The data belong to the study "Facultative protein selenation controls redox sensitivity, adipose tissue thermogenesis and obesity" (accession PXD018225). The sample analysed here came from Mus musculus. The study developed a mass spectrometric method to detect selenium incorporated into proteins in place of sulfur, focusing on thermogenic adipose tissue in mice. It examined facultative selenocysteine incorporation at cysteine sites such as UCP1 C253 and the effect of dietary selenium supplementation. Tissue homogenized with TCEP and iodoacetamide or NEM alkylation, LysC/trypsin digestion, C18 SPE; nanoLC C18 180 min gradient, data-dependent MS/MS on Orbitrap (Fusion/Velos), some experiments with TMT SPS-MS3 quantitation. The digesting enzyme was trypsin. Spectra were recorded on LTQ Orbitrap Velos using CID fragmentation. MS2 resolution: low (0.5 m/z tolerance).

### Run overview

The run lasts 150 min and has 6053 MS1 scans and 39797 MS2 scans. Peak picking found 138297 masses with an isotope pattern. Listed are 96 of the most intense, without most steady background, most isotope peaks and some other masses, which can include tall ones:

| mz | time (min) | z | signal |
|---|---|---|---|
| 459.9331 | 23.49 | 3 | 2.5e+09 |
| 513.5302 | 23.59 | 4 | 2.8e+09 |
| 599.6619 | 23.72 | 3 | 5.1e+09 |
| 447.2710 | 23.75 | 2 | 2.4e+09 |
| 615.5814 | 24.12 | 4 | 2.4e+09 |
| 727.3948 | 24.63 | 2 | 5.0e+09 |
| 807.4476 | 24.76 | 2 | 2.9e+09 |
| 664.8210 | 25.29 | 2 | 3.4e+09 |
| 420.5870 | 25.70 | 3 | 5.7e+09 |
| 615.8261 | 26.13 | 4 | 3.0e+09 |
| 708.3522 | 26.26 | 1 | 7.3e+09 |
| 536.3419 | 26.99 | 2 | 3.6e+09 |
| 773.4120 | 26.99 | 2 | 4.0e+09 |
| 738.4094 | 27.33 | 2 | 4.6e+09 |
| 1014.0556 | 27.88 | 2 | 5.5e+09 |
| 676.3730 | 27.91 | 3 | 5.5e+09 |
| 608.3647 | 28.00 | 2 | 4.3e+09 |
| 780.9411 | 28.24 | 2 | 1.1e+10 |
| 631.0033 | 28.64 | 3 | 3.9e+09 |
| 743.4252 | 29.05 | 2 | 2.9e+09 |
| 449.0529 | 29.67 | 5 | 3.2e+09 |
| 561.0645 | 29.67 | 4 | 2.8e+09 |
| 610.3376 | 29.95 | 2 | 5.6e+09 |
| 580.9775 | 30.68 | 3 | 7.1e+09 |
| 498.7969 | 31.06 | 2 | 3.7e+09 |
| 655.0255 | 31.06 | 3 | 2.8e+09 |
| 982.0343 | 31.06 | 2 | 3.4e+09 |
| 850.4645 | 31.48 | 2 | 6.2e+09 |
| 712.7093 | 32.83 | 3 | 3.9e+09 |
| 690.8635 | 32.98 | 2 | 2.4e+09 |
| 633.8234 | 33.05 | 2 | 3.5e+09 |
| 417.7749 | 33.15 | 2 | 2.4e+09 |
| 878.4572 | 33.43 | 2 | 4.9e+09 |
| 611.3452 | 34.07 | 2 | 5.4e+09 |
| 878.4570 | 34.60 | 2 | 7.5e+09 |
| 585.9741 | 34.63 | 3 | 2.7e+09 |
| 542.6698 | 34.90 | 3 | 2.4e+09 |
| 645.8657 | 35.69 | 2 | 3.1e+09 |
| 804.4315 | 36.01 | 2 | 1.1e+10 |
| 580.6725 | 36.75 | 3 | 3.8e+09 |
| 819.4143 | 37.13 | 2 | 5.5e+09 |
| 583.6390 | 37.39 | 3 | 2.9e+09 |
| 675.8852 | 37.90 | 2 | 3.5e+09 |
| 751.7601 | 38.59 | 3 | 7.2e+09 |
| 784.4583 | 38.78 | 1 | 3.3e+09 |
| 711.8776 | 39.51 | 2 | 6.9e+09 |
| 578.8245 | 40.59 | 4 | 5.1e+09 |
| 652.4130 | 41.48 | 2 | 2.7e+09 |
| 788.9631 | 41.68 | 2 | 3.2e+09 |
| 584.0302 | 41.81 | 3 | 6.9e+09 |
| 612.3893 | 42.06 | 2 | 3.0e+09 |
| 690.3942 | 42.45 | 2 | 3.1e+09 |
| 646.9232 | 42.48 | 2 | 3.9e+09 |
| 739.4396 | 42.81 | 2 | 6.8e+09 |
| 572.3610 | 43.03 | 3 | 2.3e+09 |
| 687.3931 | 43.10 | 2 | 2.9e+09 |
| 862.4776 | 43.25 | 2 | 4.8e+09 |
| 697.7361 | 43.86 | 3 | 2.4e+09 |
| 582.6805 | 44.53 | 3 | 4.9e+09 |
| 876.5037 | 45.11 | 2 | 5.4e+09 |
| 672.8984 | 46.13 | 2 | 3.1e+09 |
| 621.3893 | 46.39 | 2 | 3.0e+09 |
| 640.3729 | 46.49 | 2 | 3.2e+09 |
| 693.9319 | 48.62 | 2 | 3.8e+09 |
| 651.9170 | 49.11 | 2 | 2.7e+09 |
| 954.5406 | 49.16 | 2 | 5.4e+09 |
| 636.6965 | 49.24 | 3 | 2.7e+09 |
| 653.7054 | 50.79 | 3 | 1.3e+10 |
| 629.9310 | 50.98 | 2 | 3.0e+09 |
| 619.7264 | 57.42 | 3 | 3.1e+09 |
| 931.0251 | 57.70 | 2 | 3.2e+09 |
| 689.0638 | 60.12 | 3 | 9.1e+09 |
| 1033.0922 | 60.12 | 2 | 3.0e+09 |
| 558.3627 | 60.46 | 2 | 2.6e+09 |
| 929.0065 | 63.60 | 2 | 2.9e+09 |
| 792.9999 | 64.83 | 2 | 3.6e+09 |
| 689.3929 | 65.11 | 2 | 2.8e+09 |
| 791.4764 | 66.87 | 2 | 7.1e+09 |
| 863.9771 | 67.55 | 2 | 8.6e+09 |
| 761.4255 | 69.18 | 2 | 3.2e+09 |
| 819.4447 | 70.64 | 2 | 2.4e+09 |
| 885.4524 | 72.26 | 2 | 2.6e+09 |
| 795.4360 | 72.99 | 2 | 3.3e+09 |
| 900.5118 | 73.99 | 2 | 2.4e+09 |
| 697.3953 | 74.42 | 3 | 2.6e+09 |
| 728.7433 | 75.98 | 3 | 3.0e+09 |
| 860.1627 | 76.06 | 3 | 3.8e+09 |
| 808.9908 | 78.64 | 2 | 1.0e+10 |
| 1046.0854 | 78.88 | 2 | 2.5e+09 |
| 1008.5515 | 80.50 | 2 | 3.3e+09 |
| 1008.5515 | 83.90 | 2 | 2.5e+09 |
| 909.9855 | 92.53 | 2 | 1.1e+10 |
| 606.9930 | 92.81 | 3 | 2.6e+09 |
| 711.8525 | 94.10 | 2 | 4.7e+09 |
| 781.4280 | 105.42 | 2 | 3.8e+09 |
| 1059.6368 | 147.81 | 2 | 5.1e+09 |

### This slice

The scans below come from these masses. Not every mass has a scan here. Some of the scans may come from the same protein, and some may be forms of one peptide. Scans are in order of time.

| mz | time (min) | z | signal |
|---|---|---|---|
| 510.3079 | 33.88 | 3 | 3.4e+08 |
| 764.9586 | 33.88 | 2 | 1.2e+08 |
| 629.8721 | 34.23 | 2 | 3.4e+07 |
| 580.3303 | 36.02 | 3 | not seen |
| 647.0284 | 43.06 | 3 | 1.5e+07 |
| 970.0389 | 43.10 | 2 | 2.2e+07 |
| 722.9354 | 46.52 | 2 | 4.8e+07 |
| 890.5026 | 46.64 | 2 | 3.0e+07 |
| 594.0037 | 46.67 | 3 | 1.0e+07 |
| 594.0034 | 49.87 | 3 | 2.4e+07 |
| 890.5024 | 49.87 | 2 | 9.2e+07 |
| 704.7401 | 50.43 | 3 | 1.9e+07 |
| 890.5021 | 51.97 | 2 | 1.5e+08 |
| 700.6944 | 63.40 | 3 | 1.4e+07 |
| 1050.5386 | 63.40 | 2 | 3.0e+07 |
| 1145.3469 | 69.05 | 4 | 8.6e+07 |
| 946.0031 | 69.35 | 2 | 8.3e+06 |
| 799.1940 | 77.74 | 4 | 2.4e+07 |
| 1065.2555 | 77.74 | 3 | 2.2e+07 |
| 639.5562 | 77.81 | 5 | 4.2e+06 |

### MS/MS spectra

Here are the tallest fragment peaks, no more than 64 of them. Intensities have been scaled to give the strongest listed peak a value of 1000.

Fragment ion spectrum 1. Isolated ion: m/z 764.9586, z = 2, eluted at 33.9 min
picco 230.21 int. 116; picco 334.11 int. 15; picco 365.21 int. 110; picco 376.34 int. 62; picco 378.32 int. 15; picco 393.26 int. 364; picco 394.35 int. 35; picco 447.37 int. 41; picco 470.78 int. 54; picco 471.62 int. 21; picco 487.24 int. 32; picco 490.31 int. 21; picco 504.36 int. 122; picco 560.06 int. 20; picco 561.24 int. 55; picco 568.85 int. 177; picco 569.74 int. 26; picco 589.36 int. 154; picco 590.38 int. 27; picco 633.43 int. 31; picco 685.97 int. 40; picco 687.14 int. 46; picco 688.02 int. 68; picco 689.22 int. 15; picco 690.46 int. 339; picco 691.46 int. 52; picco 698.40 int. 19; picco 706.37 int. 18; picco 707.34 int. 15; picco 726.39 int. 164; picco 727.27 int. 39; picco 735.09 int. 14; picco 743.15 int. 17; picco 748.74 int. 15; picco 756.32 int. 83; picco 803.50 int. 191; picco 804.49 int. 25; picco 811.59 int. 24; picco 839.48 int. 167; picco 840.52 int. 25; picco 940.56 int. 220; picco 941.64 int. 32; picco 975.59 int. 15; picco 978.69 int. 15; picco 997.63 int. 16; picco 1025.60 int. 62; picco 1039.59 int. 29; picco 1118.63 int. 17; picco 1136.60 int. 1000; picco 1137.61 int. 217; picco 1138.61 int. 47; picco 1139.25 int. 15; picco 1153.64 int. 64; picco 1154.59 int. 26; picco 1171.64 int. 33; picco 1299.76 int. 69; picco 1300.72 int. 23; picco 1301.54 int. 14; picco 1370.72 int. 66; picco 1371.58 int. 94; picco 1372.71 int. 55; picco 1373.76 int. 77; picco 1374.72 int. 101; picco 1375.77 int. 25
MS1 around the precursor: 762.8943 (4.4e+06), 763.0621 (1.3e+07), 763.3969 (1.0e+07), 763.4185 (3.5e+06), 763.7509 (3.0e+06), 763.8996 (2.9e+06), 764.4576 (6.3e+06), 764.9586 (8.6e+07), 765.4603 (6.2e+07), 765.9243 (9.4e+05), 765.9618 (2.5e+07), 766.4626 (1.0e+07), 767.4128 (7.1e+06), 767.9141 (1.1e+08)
Leading candidate: (tmt)-YPVHLWQK(tmt) (0.99)
Protein: Large ribosomal subunit protein bL28m (Mrpl28, Q9D1B9)
Assigned peaks: y1 +K(tmt) at 376.34, y2 +Q at 504.36, y3 +W at 690.46, y4 +L at 803.50, y5 +H at 940.56, y5^2 at 470.78, y6 +V at 1039.59, y7 +P at 1136.60, y7^2 at 568.85, b1 +(tmt)-Y at 393.26, b2 +P at 490.31, b3 +V at 589.36, b4 +H at 726.39, b5 +L at 839.48, b6 +W at 1025.60, b7 +Q at 1153.64, y2-NH3 at 487.24, a1 at 365.21, a3 at 561.24, a5 at 811.59, b1+i at 394.35, b3+i at 590.38, y3+i at 691.46, b4+i at 727.27, y4+i at 804.49, b5+i at 840.52, y5+i at 941.64, y7+i at 1137.61, b7+i at 1154.59

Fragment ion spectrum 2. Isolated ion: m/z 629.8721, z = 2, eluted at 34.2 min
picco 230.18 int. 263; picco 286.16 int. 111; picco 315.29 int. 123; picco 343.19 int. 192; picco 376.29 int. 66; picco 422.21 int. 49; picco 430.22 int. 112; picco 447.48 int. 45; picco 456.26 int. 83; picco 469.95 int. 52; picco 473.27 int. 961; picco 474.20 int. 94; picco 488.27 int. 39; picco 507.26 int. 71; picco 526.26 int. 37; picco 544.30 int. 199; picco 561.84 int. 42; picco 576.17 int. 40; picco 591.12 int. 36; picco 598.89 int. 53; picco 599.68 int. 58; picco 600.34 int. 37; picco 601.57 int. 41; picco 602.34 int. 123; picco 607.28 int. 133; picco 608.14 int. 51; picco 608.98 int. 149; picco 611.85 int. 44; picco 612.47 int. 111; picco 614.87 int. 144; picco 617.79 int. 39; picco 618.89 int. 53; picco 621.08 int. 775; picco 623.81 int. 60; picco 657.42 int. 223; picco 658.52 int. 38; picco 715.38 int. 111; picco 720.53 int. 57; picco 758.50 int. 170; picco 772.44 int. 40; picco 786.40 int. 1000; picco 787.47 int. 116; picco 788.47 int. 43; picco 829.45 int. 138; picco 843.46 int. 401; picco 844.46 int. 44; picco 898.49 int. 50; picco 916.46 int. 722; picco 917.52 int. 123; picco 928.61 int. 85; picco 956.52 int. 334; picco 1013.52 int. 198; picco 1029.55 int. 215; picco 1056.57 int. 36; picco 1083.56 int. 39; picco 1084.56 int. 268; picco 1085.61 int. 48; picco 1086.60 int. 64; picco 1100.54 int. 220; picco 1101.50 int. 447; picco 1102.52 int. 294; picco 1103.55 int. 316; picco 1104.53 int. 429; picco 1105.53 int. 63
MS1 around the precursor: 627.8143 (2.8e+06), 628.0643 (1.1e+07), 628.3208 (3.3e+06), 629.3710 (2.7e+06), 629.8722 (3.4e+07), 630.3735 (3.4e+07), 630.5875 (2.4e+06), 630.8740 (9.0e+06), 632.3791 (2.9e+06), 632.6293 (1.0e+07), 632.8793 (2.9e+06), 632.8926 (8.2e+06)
Leading candidate: (tmt)-LSNLEGLGAR (0.99)
Protein: Hexosyltransferase (mKIAA1402, Q80TE1)
Assigned peaks: y5 at 473.27, y6 +E at 602.34, y7 +L at 715.38, y8 +N at 829.45, y9 +S at 916.46, b1 +(tmt)-L at 343.19, b2 +S at 430.22, b3 +N at 544.30, b4 +L at 657.42, b5 +E at 786.40, b6 +G at 843.46, b7 +L at 956.52, b8 +G at 1013.52, b9 +A at 1084.56, y3-NH3 at 286.16, y5-NH3 at 456.26, y9-H2O at 898.49, b3-H2O at 526.26, a1 at 315.29, a9 at 1056.57, precursor-H2O^2 at 621.08, y5+i at 474.20, b4+i at 658.52, b5+i at 787.47, b6+i at 844.46, y9+i at 917.52, b9+i at 1085.61

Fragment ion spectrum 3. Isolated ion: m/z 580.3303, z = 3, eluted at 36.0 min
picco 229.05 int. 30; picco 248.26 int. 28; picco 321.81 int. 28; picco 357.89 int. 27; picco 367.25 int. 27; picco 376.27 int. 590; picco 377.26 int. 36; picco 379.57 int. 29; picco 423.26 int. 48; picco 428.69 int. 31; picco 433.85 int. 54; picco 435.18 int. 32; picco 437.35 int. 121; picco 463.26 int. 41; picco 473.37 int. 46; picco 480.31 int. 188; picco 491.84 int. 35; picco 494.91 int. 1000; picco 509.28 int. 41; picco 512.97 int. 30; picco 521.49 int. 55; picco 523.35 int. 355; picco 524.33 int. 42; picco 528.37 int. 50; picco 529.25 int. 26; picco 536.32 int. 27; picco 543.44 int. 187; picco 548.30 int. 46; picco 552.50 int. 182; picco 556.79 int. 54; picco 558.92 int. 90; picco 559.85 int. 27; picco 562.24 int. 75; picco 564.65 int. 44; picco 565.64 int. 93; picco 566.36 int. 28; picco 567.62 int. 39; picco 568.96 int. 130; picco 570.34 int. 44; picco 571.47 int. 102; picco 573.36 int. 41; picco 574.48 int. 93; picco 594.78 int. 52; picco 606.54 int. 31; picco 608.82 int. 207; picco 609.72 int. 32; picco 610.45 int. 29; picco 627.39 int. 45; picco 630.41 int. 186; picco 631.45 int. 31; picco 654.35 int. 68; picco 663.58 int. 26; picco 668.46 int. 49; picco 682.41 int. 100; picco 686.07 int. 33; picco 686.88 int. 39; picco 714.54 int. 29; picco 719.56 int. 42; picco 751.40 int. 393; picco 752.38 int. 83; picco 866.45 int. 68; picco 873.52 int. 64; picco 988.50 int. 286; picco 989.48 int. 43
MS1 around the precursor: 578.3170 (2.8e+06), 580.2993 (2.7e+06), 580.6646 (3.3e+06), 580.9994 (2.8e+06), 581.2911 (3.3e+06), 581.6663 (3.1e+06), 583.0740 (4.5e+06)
Leading candidate: no peptide assigned

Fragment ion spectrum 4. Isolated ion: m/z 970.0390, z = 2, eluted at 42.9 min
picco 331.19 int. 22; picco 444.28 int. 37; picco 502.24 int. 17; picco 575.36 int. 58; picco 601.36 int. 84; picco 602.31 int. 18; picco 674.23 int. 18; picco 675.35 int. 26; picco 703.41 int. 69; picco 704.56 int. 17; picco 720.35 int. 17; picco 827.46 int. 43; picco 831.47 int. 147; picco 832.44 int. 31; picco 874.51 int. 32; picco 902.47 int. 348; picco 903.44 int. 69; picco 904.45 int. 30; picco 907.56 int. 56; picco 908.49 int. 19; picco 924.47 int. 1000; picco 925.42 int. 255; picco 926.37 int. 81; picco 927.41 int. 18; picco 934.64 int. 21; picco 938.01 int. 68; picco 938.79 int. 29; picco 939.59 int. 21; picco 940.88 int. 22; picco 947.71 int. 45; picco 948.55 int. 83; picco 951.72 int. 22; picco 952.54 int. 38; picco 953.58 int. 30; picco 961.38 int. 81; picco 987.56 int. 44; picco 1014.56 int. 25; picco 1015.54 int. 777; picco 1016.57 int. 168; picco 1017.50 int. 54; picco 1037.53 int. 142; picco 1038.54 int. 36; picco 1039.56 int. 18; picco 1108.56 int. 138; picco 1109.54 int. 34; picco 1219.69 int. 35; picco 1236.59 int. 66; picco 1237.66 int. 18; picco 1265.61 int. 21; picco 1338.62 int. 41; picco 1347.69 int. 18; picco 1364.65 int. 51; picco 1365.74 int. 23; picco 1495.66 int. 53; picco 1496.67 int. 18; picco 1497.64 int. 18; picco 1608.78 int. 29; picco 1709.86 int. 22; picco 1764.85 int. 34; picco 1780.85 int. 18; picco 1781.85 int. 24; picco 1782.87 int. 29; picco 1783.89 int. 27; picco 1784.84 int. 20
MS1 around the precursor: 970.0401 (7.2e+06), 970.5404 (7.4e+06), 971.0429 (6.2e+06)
Leading candidate: (tmt)-TLMQQALPPEAQQVR (0.99)
Protein: ADP-ribosylation factor-binding protein GGA1 (Gga1, Q8R0H9)
Assigned peaks: y5 at 601.36, y7 +PE at 827.46, y8 +P at 924.47, y9 +L at 1037.53, y10 +A at 1108.56, y11 +Q at 1236.59, y12 +Q at 1364.65, y13 +M at 1495.66, y14 +L at 1608.78, b1 +(tmt)-T at 331.19, b2 +L at 444.28, b3 +M at 575.36, b4 +Q at 703.41, b5 +Q at 831.47, b6 +A at 902.47, b7 +L at 1015.54, b10 +PPE at 1338.62, b14 at 1764.85, y8-NH3 at 907.56, y11-NH3 at 1219.69, y12-NH3 at 1347.69, a4 at 675.35, a6 at 874.51, a7 at 987.56, y5+i at 602.31, b4+i at 704.56, b5+i at 832.44, b6+i at 903.44, y8-NH3+i at 908.49, y8+i at 925.42, b7+i at 1016.57, y9+i at 1038.54, y10+i at 1109.54, y11+i at 1237.66, y12+i at 1365.74, y13+i at 1496.67

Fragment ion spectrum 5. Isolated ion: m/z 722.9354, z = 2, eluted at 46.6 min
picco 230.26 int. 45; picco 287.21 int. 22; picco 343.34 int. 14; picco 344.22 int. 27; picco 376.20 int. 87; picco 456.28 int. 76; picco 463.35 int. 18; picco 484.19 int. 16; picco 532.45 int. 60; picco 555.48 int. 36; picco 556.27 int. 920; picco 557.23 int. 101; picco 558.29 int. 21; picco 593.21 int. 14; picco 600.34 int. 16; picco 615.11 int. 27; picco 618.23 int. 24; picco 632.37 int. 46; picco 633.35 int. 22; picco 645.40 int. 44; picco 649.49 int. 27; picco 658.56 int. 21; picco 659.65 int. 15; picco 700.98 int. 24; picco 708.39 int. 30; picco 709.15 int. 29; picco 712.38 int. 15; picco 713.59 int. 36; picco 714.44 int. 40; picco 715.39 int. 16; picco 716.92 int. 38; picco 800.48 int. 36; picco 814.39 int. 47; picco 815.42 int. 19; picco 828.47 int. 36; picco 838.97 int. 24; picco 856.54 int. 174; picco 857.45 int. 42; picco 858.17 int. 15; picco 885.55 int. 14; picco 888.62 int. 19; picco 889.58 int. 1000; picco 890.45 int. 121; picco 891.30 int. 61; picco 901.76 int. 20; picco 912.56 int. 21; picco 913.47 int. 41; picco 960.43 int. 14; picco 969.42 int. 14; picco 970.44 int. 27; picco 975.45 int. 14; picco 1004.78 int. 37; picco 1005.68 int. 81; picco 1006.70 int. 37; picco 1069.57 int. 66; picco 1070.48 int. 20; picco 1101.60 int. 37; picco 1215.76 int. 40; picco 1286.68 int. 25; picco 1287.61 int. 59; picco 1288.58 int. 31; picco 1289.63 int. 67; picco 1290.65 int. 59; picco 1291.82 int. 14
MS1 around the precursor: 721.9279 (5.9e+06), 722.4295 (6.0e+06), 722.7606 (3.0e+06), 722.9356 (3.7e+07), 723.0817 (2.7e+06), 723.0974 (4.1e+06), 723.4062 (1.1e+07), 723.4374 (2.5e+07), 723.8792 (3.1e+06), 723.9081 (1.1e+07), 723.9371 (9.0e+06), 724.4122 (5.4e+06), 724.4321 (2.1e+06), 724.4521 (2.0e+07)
Leading candidate: (tmt)-GGPDPFLGVK(tmt) (0.99)
Protein: Hexosyltransferase (mKIAA1402, Q80TE1)
Assigned peaks: y1 +K(tmt) at 376.20, y3 +GV at 532.45, y4 +L at 645.40, y6 +PF at 889.58, y8 +PD at 1101.60, b1 +(tmt)-G at 287.21, b2 +G at 344.22, b4 +PD at 556.27, b6 +PF at 800.48, b7 +L at 913.47, b8 +G at 970.44, b9 +V at 1069.57, b4+i at 557.23, y6+i at 890.45, b9+i at 1070.48

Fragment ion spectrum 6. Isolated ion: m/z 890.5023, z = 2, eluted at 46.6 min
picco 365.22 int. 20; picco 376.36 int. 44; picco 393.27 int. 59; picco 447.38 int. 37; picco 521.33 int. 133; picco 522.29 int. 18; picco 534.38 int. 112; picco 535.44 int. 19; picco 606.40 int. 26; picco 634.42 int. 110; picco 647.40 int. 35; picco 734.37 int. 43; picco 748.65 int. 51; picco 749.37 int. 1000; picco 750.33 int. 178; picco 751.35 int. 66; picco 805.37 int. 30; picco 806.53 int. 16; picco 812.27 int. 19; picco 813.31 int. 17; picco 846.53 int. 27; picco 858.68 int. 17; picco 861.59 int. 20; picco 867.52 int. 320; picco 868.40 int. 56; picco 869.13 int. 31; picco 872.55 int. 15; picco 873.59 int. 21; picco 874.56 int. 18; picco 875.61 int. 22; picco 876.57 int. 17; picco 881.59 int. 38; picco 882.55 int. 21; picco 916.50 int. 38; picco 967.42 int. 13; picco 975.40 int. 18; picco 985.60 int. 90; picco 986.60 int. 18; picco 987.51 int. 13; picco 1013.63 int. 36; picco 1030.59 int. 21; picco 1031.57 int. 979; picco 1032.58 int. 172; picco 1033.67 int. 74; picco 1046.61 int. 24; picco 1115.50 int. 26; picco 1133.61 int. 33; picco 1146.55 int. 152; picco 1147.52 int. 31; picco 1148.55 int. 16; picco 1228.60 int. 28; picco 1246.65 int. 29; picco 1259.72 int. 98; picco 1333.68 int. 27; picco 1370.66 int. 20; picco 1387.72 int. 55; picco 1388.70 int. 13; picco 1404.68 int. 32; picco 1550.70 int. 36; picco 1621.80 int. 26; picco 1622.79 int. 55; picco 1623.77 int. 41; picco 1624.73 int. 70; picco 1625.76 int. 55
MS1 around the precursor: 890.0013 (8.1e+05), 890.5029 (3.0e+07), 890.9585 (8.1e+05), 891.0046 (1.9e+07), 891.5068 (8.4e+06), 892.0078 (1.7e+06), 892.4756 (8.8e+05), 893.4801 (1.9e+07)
Leading candidate: (tmt)-YQLDPT(fo)ASISAK(tmt) (0.90)
Protein: Non-selective voltage-gated ion channel VDAC2 (Vdac2, Q60930)
Assigned peaks: y1 +K(tmt) at 376.36, y2 +A at 447.38, y3 +S at 534.38, y4 +I at 647.40, y5 +S at 734.37, y6 +A at 805.37, y8 +PT(fo) at 1031.57, y9 +D at 1146.55, y10 +L at 1259.72, b1 +(tmt)-Y at 393.27, b2 +Q at 521.33, b3 +L at 634.42, b4 +D at 749.37, b5 +P at 846.53, b7 +T(fo)A at 1046.61, b8 +S at 1133.61, b9 +I at 1246.65, b10 +S at 1333.68, b11 +A at 1404.68, y7-H2O at 916.50, y8-H2O at 1013.63, y11-NH3 at 1370.66, b8-H2O at 1115.50, b9-H2O at 1228.60, a1 at 365.22, a3 at 606.40, precursor-H2O^2 at 881.59, b2+i at 522.29, y3+i at 535.44, b4+i at 750.33, y6+i at 806.53, y8+i at 1032.58, y9+i at 1147.52

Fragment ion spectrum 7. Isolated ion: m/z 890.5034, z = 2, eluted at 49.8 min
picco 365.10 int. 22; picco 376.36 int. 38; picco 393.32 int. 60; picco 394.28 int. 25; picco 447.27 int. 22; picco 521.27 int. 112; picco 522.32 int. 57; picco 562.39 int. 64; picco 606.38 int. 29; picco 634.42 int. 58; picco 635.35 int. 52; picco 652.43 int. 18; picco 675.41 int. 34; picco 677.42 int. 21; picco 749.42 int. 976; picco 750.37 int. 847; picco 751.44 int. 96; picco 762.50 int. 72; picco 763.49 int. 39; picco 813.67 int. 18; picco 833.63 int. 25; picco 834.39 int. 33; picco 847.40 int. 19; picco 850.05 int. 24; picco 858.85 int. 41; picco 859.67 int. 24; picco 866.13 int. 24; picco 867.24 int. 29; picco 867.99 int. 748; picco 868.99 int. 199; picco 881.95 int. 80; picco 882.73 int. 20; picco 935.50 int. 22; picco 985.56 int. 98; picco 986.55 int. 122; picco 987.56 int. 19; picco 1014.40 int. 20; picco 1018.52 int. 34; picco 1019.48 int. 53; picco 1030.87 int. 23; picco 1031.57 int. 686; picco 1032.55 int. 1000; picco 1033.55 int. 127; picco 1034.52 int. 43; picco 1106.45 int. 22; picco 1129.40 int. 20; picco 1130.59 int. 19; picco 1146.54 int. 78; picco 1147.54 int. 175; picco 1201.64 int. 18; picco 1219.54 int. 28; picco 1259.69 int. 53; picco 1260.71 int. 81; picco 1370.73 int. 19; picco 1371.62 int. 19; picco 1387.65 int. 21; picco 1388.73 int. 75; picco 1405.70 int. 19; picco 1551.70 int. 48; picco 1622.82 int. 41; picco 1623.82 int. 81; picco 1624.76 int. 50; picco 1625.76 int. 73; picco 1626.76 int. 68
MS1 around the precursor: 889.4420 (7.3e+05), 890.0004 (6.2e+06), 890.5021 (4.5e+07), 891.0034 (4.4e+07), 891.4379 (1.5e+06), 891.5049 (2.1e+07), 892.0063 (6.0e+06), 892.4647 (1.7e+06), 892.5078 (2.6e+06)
The same precursor as scan 6, but 3 min later. A modification may sit on another residue here, which would move the fragments between the two sites. Recurring here: scan 6's b2, b3, b4, y1, y2, y8, y9 and y10.
Leading candidate: (tmt)-YQLDPTASIS(fo)AK(tmt) (0.90)
Protein: Non-selective voltage-gated ion channel VDAC2 (Vdac2, Q60930)
Assigned peaks: y1 +K(tmt) at 376.36, y2 +A at 447.27, y3 +S(fo) at 562.39, y4 +I at 675.41, y5 +S at 762.50, y6 +A at 833.63, y8 +PT at 1031.57, y9 +D at 1146.54, y10 +L at 1259.69, b1 +(tmt)-Y at 393.32, b2 +Q at 521.27, b3 +L at 634.42, b4 +D at 749.42, b7 +PTA at 1018.52, y11-NH3 at 1370.73, b9-NH3 at 1201.64, a3 at 606.38, y5+i at 763.49, y11-NH3+i at 1371.62

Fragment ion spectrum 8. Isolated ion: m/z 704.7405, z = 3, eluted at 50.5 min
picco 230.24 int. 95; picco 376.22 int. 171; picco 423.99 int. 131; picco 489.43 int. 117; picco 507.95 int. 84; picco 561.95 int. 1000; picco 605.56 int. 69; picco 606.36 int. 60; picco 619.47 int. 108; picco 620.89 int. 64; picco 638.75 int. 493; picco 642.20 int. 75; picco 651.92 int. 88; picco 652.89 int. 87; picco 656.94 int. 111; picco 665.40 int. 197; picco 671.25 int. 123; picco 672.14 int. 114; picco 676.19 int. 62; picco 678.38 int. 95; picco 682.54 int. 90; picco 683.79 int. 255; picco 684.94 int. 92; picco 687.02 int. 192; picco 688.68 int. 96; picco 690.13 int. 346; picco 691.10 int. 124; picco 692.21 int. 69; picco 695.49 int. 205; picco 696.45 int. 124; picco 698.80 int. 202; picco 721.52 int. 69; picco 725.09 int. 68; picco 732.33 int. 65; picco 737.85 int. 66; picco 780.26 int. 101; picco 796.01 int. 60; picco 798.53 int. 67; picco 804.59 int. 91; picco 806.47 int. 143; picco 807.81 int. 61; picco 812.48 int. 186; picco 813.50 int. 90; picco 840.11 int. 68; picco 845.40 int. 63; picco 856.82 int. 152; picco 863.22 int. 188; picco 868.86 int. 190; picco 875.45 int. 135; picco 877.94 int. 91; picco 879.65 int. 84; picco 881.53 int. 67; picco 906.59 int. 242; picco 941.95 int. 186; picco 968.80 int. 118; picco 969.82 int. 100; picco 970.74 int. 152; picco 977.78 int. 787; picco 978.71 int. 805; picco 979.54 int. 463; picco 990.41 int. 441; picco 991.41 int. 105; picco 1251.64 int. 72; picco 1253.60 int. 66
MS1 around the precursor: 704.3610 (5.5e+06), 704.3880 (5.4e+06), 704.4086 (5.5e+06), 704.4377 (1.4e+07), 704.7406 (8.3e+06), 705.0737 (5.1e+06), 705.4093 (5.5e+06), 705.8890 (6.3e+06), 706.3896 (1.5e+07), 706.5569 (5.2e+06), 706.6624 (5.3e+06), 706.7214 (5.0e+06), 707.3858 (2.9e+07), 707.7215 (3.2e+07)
Leading candidate: (tmt)-ASLMNEDFEK(tmt)IK(tmt) (0.99)
Protein: Protein kinase C and casein kinase substrate in neurons protein 2 (Pacsin2, Q9WVE8)
Assigned peaks: y1 +K(tmt) at 376.22, y2 +I at 489.43, y3^2 +K(tmt) at 423.99, y5^2 +FE at 561.95, y6^2 +D at 619.47, y7^2 +E at 683.79, y9^2 +MN at 806.47, y10^2 +L at 863.22, y11^2 +S at 906.59, b6 at 875.45, b7 +D at 990.41, b10^2 +FEK(tmt) at 812.48, b11^2 +I at 868.86, precursor-H2O^3 at 698.80, b7+i at 991.41

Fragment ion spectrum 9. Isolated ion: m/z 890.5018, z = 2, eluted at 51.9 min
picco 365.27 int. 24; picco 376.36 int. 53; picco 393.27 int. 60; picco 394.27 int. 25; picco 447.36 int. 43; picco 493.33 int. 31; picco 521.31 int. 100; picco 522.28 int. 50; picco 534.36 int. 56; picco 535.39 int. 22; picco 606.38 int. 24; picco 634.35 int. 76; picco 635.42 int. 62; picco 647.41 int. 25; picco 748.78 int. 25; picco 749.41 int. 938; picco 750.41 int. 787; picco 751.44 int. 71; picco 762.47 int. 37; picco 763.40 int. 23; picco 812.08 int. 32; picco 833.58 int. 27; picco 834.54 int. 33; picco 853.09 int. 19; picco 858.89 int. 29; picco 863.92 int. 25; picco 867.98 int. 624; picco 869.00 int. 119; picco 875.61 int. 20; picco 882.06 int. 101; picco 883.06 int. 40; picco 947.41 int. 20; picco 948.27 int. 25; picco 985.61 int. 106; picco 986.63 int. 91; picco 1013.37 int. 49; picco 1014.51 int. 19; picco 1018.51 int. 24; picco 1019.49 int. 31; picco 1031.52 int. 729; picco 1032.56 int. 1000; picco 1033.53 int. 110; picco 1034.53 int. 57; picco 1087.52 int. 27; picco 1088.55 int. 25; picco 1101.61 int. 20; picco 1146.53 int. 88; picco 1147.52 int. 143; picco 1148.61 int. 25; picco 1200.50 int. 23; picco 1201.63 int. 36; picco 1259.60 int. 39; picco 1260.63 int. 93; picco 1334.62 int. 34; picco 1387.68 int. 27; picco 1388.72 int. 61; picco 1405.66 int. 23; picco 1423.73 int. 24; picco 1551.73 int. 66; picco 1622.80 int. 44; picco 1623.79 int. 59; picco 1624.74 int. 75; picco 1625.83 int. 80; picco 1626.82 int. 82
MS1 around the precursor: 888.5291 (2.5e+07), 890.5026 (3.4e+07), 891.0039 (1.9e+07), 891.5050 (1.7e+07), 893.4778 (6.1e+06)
The same precursor as scan 6, but 5 min later. A modification may sit on another residue here, which would move the fragments between the two sites. The peaks in common include scan 6's b2, b3, b4, y1, y2, y8, y9 and y10.
Leading candidate: (tmt)-YQLDPTASIS(fo)AK(tmt) (0.60); else (tmt)-YQLDPTAS(fo)ISAK(tmt) (0.25)
Positional isomers that this scan does not fully resolve.
Protein: Non-selective voltage-gated ion channel VDAC2 (Vdac2, Q60930)
Assigned peaks under the best match: y1 +K(tmt) at 376.36, y2 +A at 447.36, y5 +SIS(fo) at 762.47, y6 +A at 833.58, y8 +PT at 1031.52, y9 +D at 1146.53, y10 +L at 1259.60, b1 +(tmt)-Y at 393.27, b2 +Q at 521.31, b3 +L at 634.35, b4 +D at 749.41, b6 +PT at 947.41, b7 +A at 1018.51, b8-H2O at 1087.52, b9-NH3 at 1201.63, a1 at 365.27, a2 at 493.33, a3 at 606.38, y5+i at 763.40

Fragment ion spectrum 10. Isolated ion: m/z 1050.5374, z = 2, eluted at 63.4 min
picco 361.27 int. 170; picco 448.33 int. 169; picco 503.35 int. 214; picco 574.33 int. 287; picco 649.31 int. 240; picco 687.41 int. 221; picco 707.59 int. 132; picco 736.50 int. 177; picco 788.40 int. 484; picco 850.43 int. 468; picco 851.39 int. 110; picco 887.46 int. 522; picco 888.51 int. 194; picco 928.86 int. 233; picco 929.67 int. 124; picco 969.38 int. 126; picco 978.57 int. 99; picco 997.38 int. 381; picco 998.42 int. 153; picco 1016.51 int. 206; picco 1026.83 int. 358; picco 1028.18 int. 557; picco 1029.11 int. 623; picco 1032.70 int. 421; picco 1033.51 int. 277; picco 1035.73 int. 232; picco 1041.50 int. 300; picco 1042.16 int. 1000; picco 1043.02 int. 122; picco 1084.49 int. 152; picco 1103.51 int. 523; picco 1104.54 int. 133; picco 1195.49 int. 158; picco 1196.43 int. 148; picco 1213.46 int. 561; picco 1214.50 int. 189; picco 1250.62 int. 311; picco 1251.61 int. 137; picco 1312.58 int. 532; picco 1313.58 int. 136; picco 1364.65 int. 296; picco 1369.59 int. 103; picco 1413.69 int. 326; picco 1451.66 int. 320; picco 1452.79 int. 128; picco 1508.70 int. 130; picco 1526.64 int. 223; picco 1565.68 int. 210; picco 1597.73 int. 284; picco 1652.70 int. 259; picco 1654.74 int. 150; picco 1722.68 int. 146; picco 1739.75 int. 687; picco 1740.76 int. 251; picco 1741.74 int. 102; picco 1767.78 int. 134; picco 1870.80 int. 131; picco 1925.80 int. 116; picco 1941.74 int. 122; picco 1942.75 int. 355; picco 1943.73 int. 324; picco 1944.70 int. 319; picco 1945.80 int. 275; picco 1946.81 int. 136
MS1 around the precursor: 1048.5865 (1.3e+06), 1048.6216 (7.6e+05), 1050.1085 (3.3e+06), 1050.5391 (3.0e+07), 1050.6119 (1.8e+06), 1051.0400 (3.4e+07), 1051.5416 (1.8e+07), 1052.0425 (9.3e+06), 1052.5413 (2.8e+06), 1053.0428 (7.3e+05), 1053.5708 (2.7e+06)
Leading candidate: (tmt)-MSSNSNFSEVTLAGLASR (0.99)
Protein: Supervillin (Svil, Q8K4L3)
Assigned peaks: y5 at 503.35, y6 +A at 574.33, y7 +L at 687.41, y8 +T at 788.40, y9 +V at 887.46, y10 +E at 1016.51, y11 +S at 1103.51, y12 +F at 1250.62, y13 +N at 1364.65, y14 +S at 1451.66, y15 +N at 1565.68, y16 +S at 1652.70, y17 +S at 1739.75, b1 +(tmt)-M at 361.27, b2 +S at 448.33, b4 +SN at 649.31, b6 +SN at 850.43, b7 +F at 997.38, b8 +S at 1084.49, b9 +E at 1213.46, b10 +V at 1312.58, b11 +T at 1413.69, b12 +L at 1526.64, b13 +A at 1597.73, b14 +G at 1654.74, b15 +L at 1767.78, b17 +AS at 1925.80, y17-NH3 at 1722.68, b9-H2O at 1195.49, b12-H2O at 1508.70, a7 at 969.38, precursor-H2O^2 at 1041.50, b6+i at 851.39, y9+i at 888.51, b7+i at 998.42, y11+i at 1104.54, b9+i at 1214.50, y12+i at 1251.61, b10+i at 1313.58, y14+i at 1452.79, y17+i at 1740.76

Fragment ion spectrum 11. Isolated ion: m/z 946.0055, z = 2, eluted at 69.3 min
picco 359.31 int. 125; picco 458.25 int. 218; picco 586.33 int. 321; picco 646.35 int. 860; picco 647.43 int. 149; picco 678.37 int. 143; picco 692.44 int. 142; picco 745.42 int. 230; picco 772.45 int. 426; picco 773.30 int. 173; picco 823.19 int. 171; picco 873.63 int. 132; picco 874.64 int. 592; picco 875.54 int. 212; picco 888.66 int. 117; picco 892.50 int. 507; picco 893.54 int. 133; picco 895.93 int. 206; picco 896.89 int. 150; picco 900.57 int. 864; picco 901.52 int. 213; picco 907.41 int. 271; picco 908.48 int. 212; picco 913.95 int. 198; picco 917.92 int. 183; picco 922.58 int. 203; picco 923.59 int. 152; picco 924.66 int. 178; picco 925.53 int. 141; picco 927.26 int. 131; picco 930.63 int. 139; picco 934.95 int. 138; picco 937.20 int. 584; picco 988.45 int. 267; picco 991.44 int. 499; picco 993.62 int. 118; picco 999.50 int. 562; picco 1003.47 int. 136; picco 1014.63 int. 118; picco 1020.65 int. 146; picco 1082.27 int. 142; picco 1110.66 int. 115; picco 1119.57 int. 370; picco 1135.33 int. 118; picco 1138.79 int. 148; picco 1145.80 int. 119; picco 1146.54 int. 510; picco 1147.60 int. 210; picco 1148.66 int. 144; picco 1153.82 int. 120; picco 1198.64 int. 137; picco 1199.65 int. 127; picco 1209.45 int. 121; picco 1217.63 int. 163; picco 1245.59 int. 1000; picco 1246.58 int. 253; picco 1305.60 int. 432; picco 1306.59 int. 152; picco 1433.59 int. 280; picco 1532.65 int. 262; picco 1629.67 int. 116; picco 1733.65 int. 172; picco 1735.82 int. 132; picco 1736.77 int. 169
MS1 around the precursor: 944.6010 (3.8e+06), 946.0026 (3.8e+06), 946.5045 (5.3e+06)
Leading candidate: (tmt)-EVQWQVFVPSAESR (0.99)
Protein: Nischarin (Nisch, Q80TM9)
Assigned peaks: y6 at 646.35, y7 +V at 745.42, y8 +F at 892.50, y9 +V at 991.44, y10 +Q at 1119.57, y11 +W at 1305.60, y12 +Q at 1433.59, y13 +V at 1532.65, b1 +(tmt)-E at 359.31, b2 +V at 458.25, b3 +Q at 586.33, b4 +W at 772.45, b5 +Q at 900.57, b6 +V at 999.50, b7 +F at 1146.54, b8 +V at 1245.59, b12 at 1629.67, precursor-H2O^2 at 937.20, y6+i at 647.43, b4+i at 773.30, y8+i at 893.54, b5+i at 901.52, b7+i at 1147.60, b8+i at 1246.58, y11+i at 1306.59

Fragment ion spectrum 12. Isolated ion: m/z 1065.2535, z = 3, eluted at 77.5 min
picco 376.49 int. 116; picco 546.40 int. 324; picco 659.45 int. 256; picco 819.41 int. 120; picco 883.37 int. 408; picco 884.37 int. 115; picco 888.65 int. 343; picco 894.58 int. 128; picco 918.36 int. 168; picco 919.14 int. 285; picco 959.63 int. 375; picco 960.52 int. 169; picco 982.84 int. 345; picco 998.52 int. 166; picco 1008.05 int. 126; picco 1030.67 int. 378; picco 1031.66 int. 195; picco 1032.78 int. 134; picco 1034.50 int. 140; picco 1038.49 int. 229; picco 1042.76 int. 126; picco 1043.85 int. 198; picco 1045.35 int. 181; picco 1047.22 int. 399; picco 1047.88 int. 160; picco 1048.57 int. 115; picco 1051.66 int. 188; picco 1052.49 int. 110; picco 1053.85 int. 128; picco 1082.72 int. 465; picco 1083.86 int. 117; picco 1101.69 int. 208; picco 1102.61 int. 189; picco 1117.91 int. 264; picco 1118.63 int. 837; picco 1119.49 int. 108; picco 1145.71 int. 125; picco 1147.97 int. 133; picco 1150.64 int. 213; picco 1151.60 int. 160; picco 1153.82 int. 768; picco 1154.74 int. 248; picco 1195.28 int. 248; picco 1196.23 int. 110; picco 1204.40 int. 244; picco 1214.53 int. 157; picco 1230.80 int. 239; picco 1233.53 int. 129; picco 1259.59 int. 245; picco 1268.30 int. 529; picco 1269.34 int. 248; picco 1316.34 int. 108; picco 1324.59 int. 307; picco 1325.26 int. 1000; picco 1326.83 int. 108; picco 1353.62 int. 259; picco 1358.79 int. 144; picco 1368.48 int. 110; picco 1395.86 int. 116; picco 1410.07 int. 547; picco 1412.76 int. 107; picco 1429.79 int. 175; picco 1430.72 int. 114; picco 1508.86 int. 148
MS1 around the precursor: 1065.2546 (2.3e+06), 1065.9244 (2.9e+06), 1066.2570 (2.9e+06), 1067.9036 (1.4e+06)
Leading candidate: (tmt)-AAGHQLSPELFQQQAQEAAATQLGLK(tmt) (0.99)
Protein: Protoporphyrinogen oxidase (Ppox, P51175)
Assigned peaks: y3 +GLK(tmt) at 546.40, y4 +L at 659.45, y6 +TQ at 888.65, y7 +A at 959.63, y8 +A at 1030.67, y9 +A at 1101.69, y10 +E at 1230.80, y11 +Q at 1358.79, y12 +A at 1429.79, y19^2 at 1150.64, b7 at 894.58, b12 at 1508.86, b13^2 +Q at 819.41, b14^2 +Q at 883.37, b15^2 +A at 918.36, b16^2 +Q at 982.84, b17^2 +E at 1047.22, b18^2 +A at 1082.72, b20^2 +AA at 1153.82, b21^2 +T at 1204.40, b22^2 +Q at 1268.30, b23^2 +L at 1324.59, b25^2 +GL at 1410.07, b21-H2O^2 at 1195.28, y7+i at 960.52, y8+i at 1031.66, y12+i at 1430.72

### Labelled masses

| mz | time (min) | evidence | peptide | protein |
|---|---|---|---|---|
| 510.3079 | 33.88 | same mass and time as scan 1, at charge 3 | (tmt)-YPVHLWQK(tmt) | Mrpl28 |
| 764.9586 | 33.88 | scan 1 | (tmt)-YPVHLWQK(tmt) | Mrpl28 |
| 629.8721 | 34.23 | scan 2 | (tmt)-LSNLEGLGAR | Hexosyltransferase (Q80TE1) |
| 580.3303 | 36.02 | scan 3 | unassigned | - |
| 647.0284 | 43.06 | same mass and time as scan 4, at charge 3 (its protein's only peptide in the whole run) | (tmt)-TLMQQALPPEAQQVR | Gga1 (rests on one peptide) |
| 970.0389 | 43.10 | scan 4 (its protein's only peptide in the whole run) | (tmt)-TLMQQALPPEAQQVR | Gga1 (rests on one peptide) |
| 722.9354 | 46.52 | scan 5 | (tmt)-GGPDPFLGVK(tmt) | Hexosyltransferase (Q80TE1) |
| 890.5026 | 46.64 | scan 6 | (tmt)-YQLDPT(fo)ASISAK(tmt) | Vdac2 |
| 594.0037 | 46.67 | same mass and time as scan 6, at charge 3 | (tmt)-YQLDPT(fo)ASISAK(tmt) | Vdac2 |
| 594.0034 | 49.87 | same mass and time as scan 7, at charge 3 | (tmt)-YQLDPTASIS(fo)AK(tmt) | Vdac2 |
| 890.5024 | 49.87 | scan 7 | (tmt)-YQLDPTASIS(fo)AK(tmt) | Vdac2 |
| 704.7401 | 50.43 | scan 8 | (tmt)-ASLMNEDFEK(tmt)IK(tmt) | Pacsin2 |
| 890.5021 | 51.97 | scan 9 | (tmt)-YQLDPTASIS(fo)AK(tmt) (site uncertain) | Vdac2 |
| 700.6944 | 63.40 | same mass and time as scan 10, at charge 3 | (tmt)-MSSNSNFSEVTLAGLASR | Svil |
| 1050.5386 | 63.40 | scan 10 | (tmt)-MSSNSNFSEVTLAGLASR | Svil |
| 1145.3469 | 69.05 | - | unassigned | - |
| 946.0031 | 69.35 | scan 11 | (tmt)-EVQWQVFVPSAESR | Nisch |
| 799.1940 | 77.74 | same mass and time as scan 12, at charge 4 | (tmt)-AAGHQLSPELFQQQAQEAAATQLGLK(tmt) | Ppox |
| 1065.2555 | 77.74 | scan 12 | (tmt)-AAGHQLSPELFQQQAQEAAATQLGLK(tmt) | Ppox |
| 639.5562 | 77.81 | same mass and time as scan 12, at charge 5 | (tmt)-AAGHQLSPELFQQQAQEAAATQLGLK(tmt) | Ppox |

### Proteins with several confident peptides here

- Scans 2 and 5: 2 peptides of Hexosyltransferase (mKIAA1402, Q80TE1). These scans cover residues 551-560 and 758-767 of its 783 residues.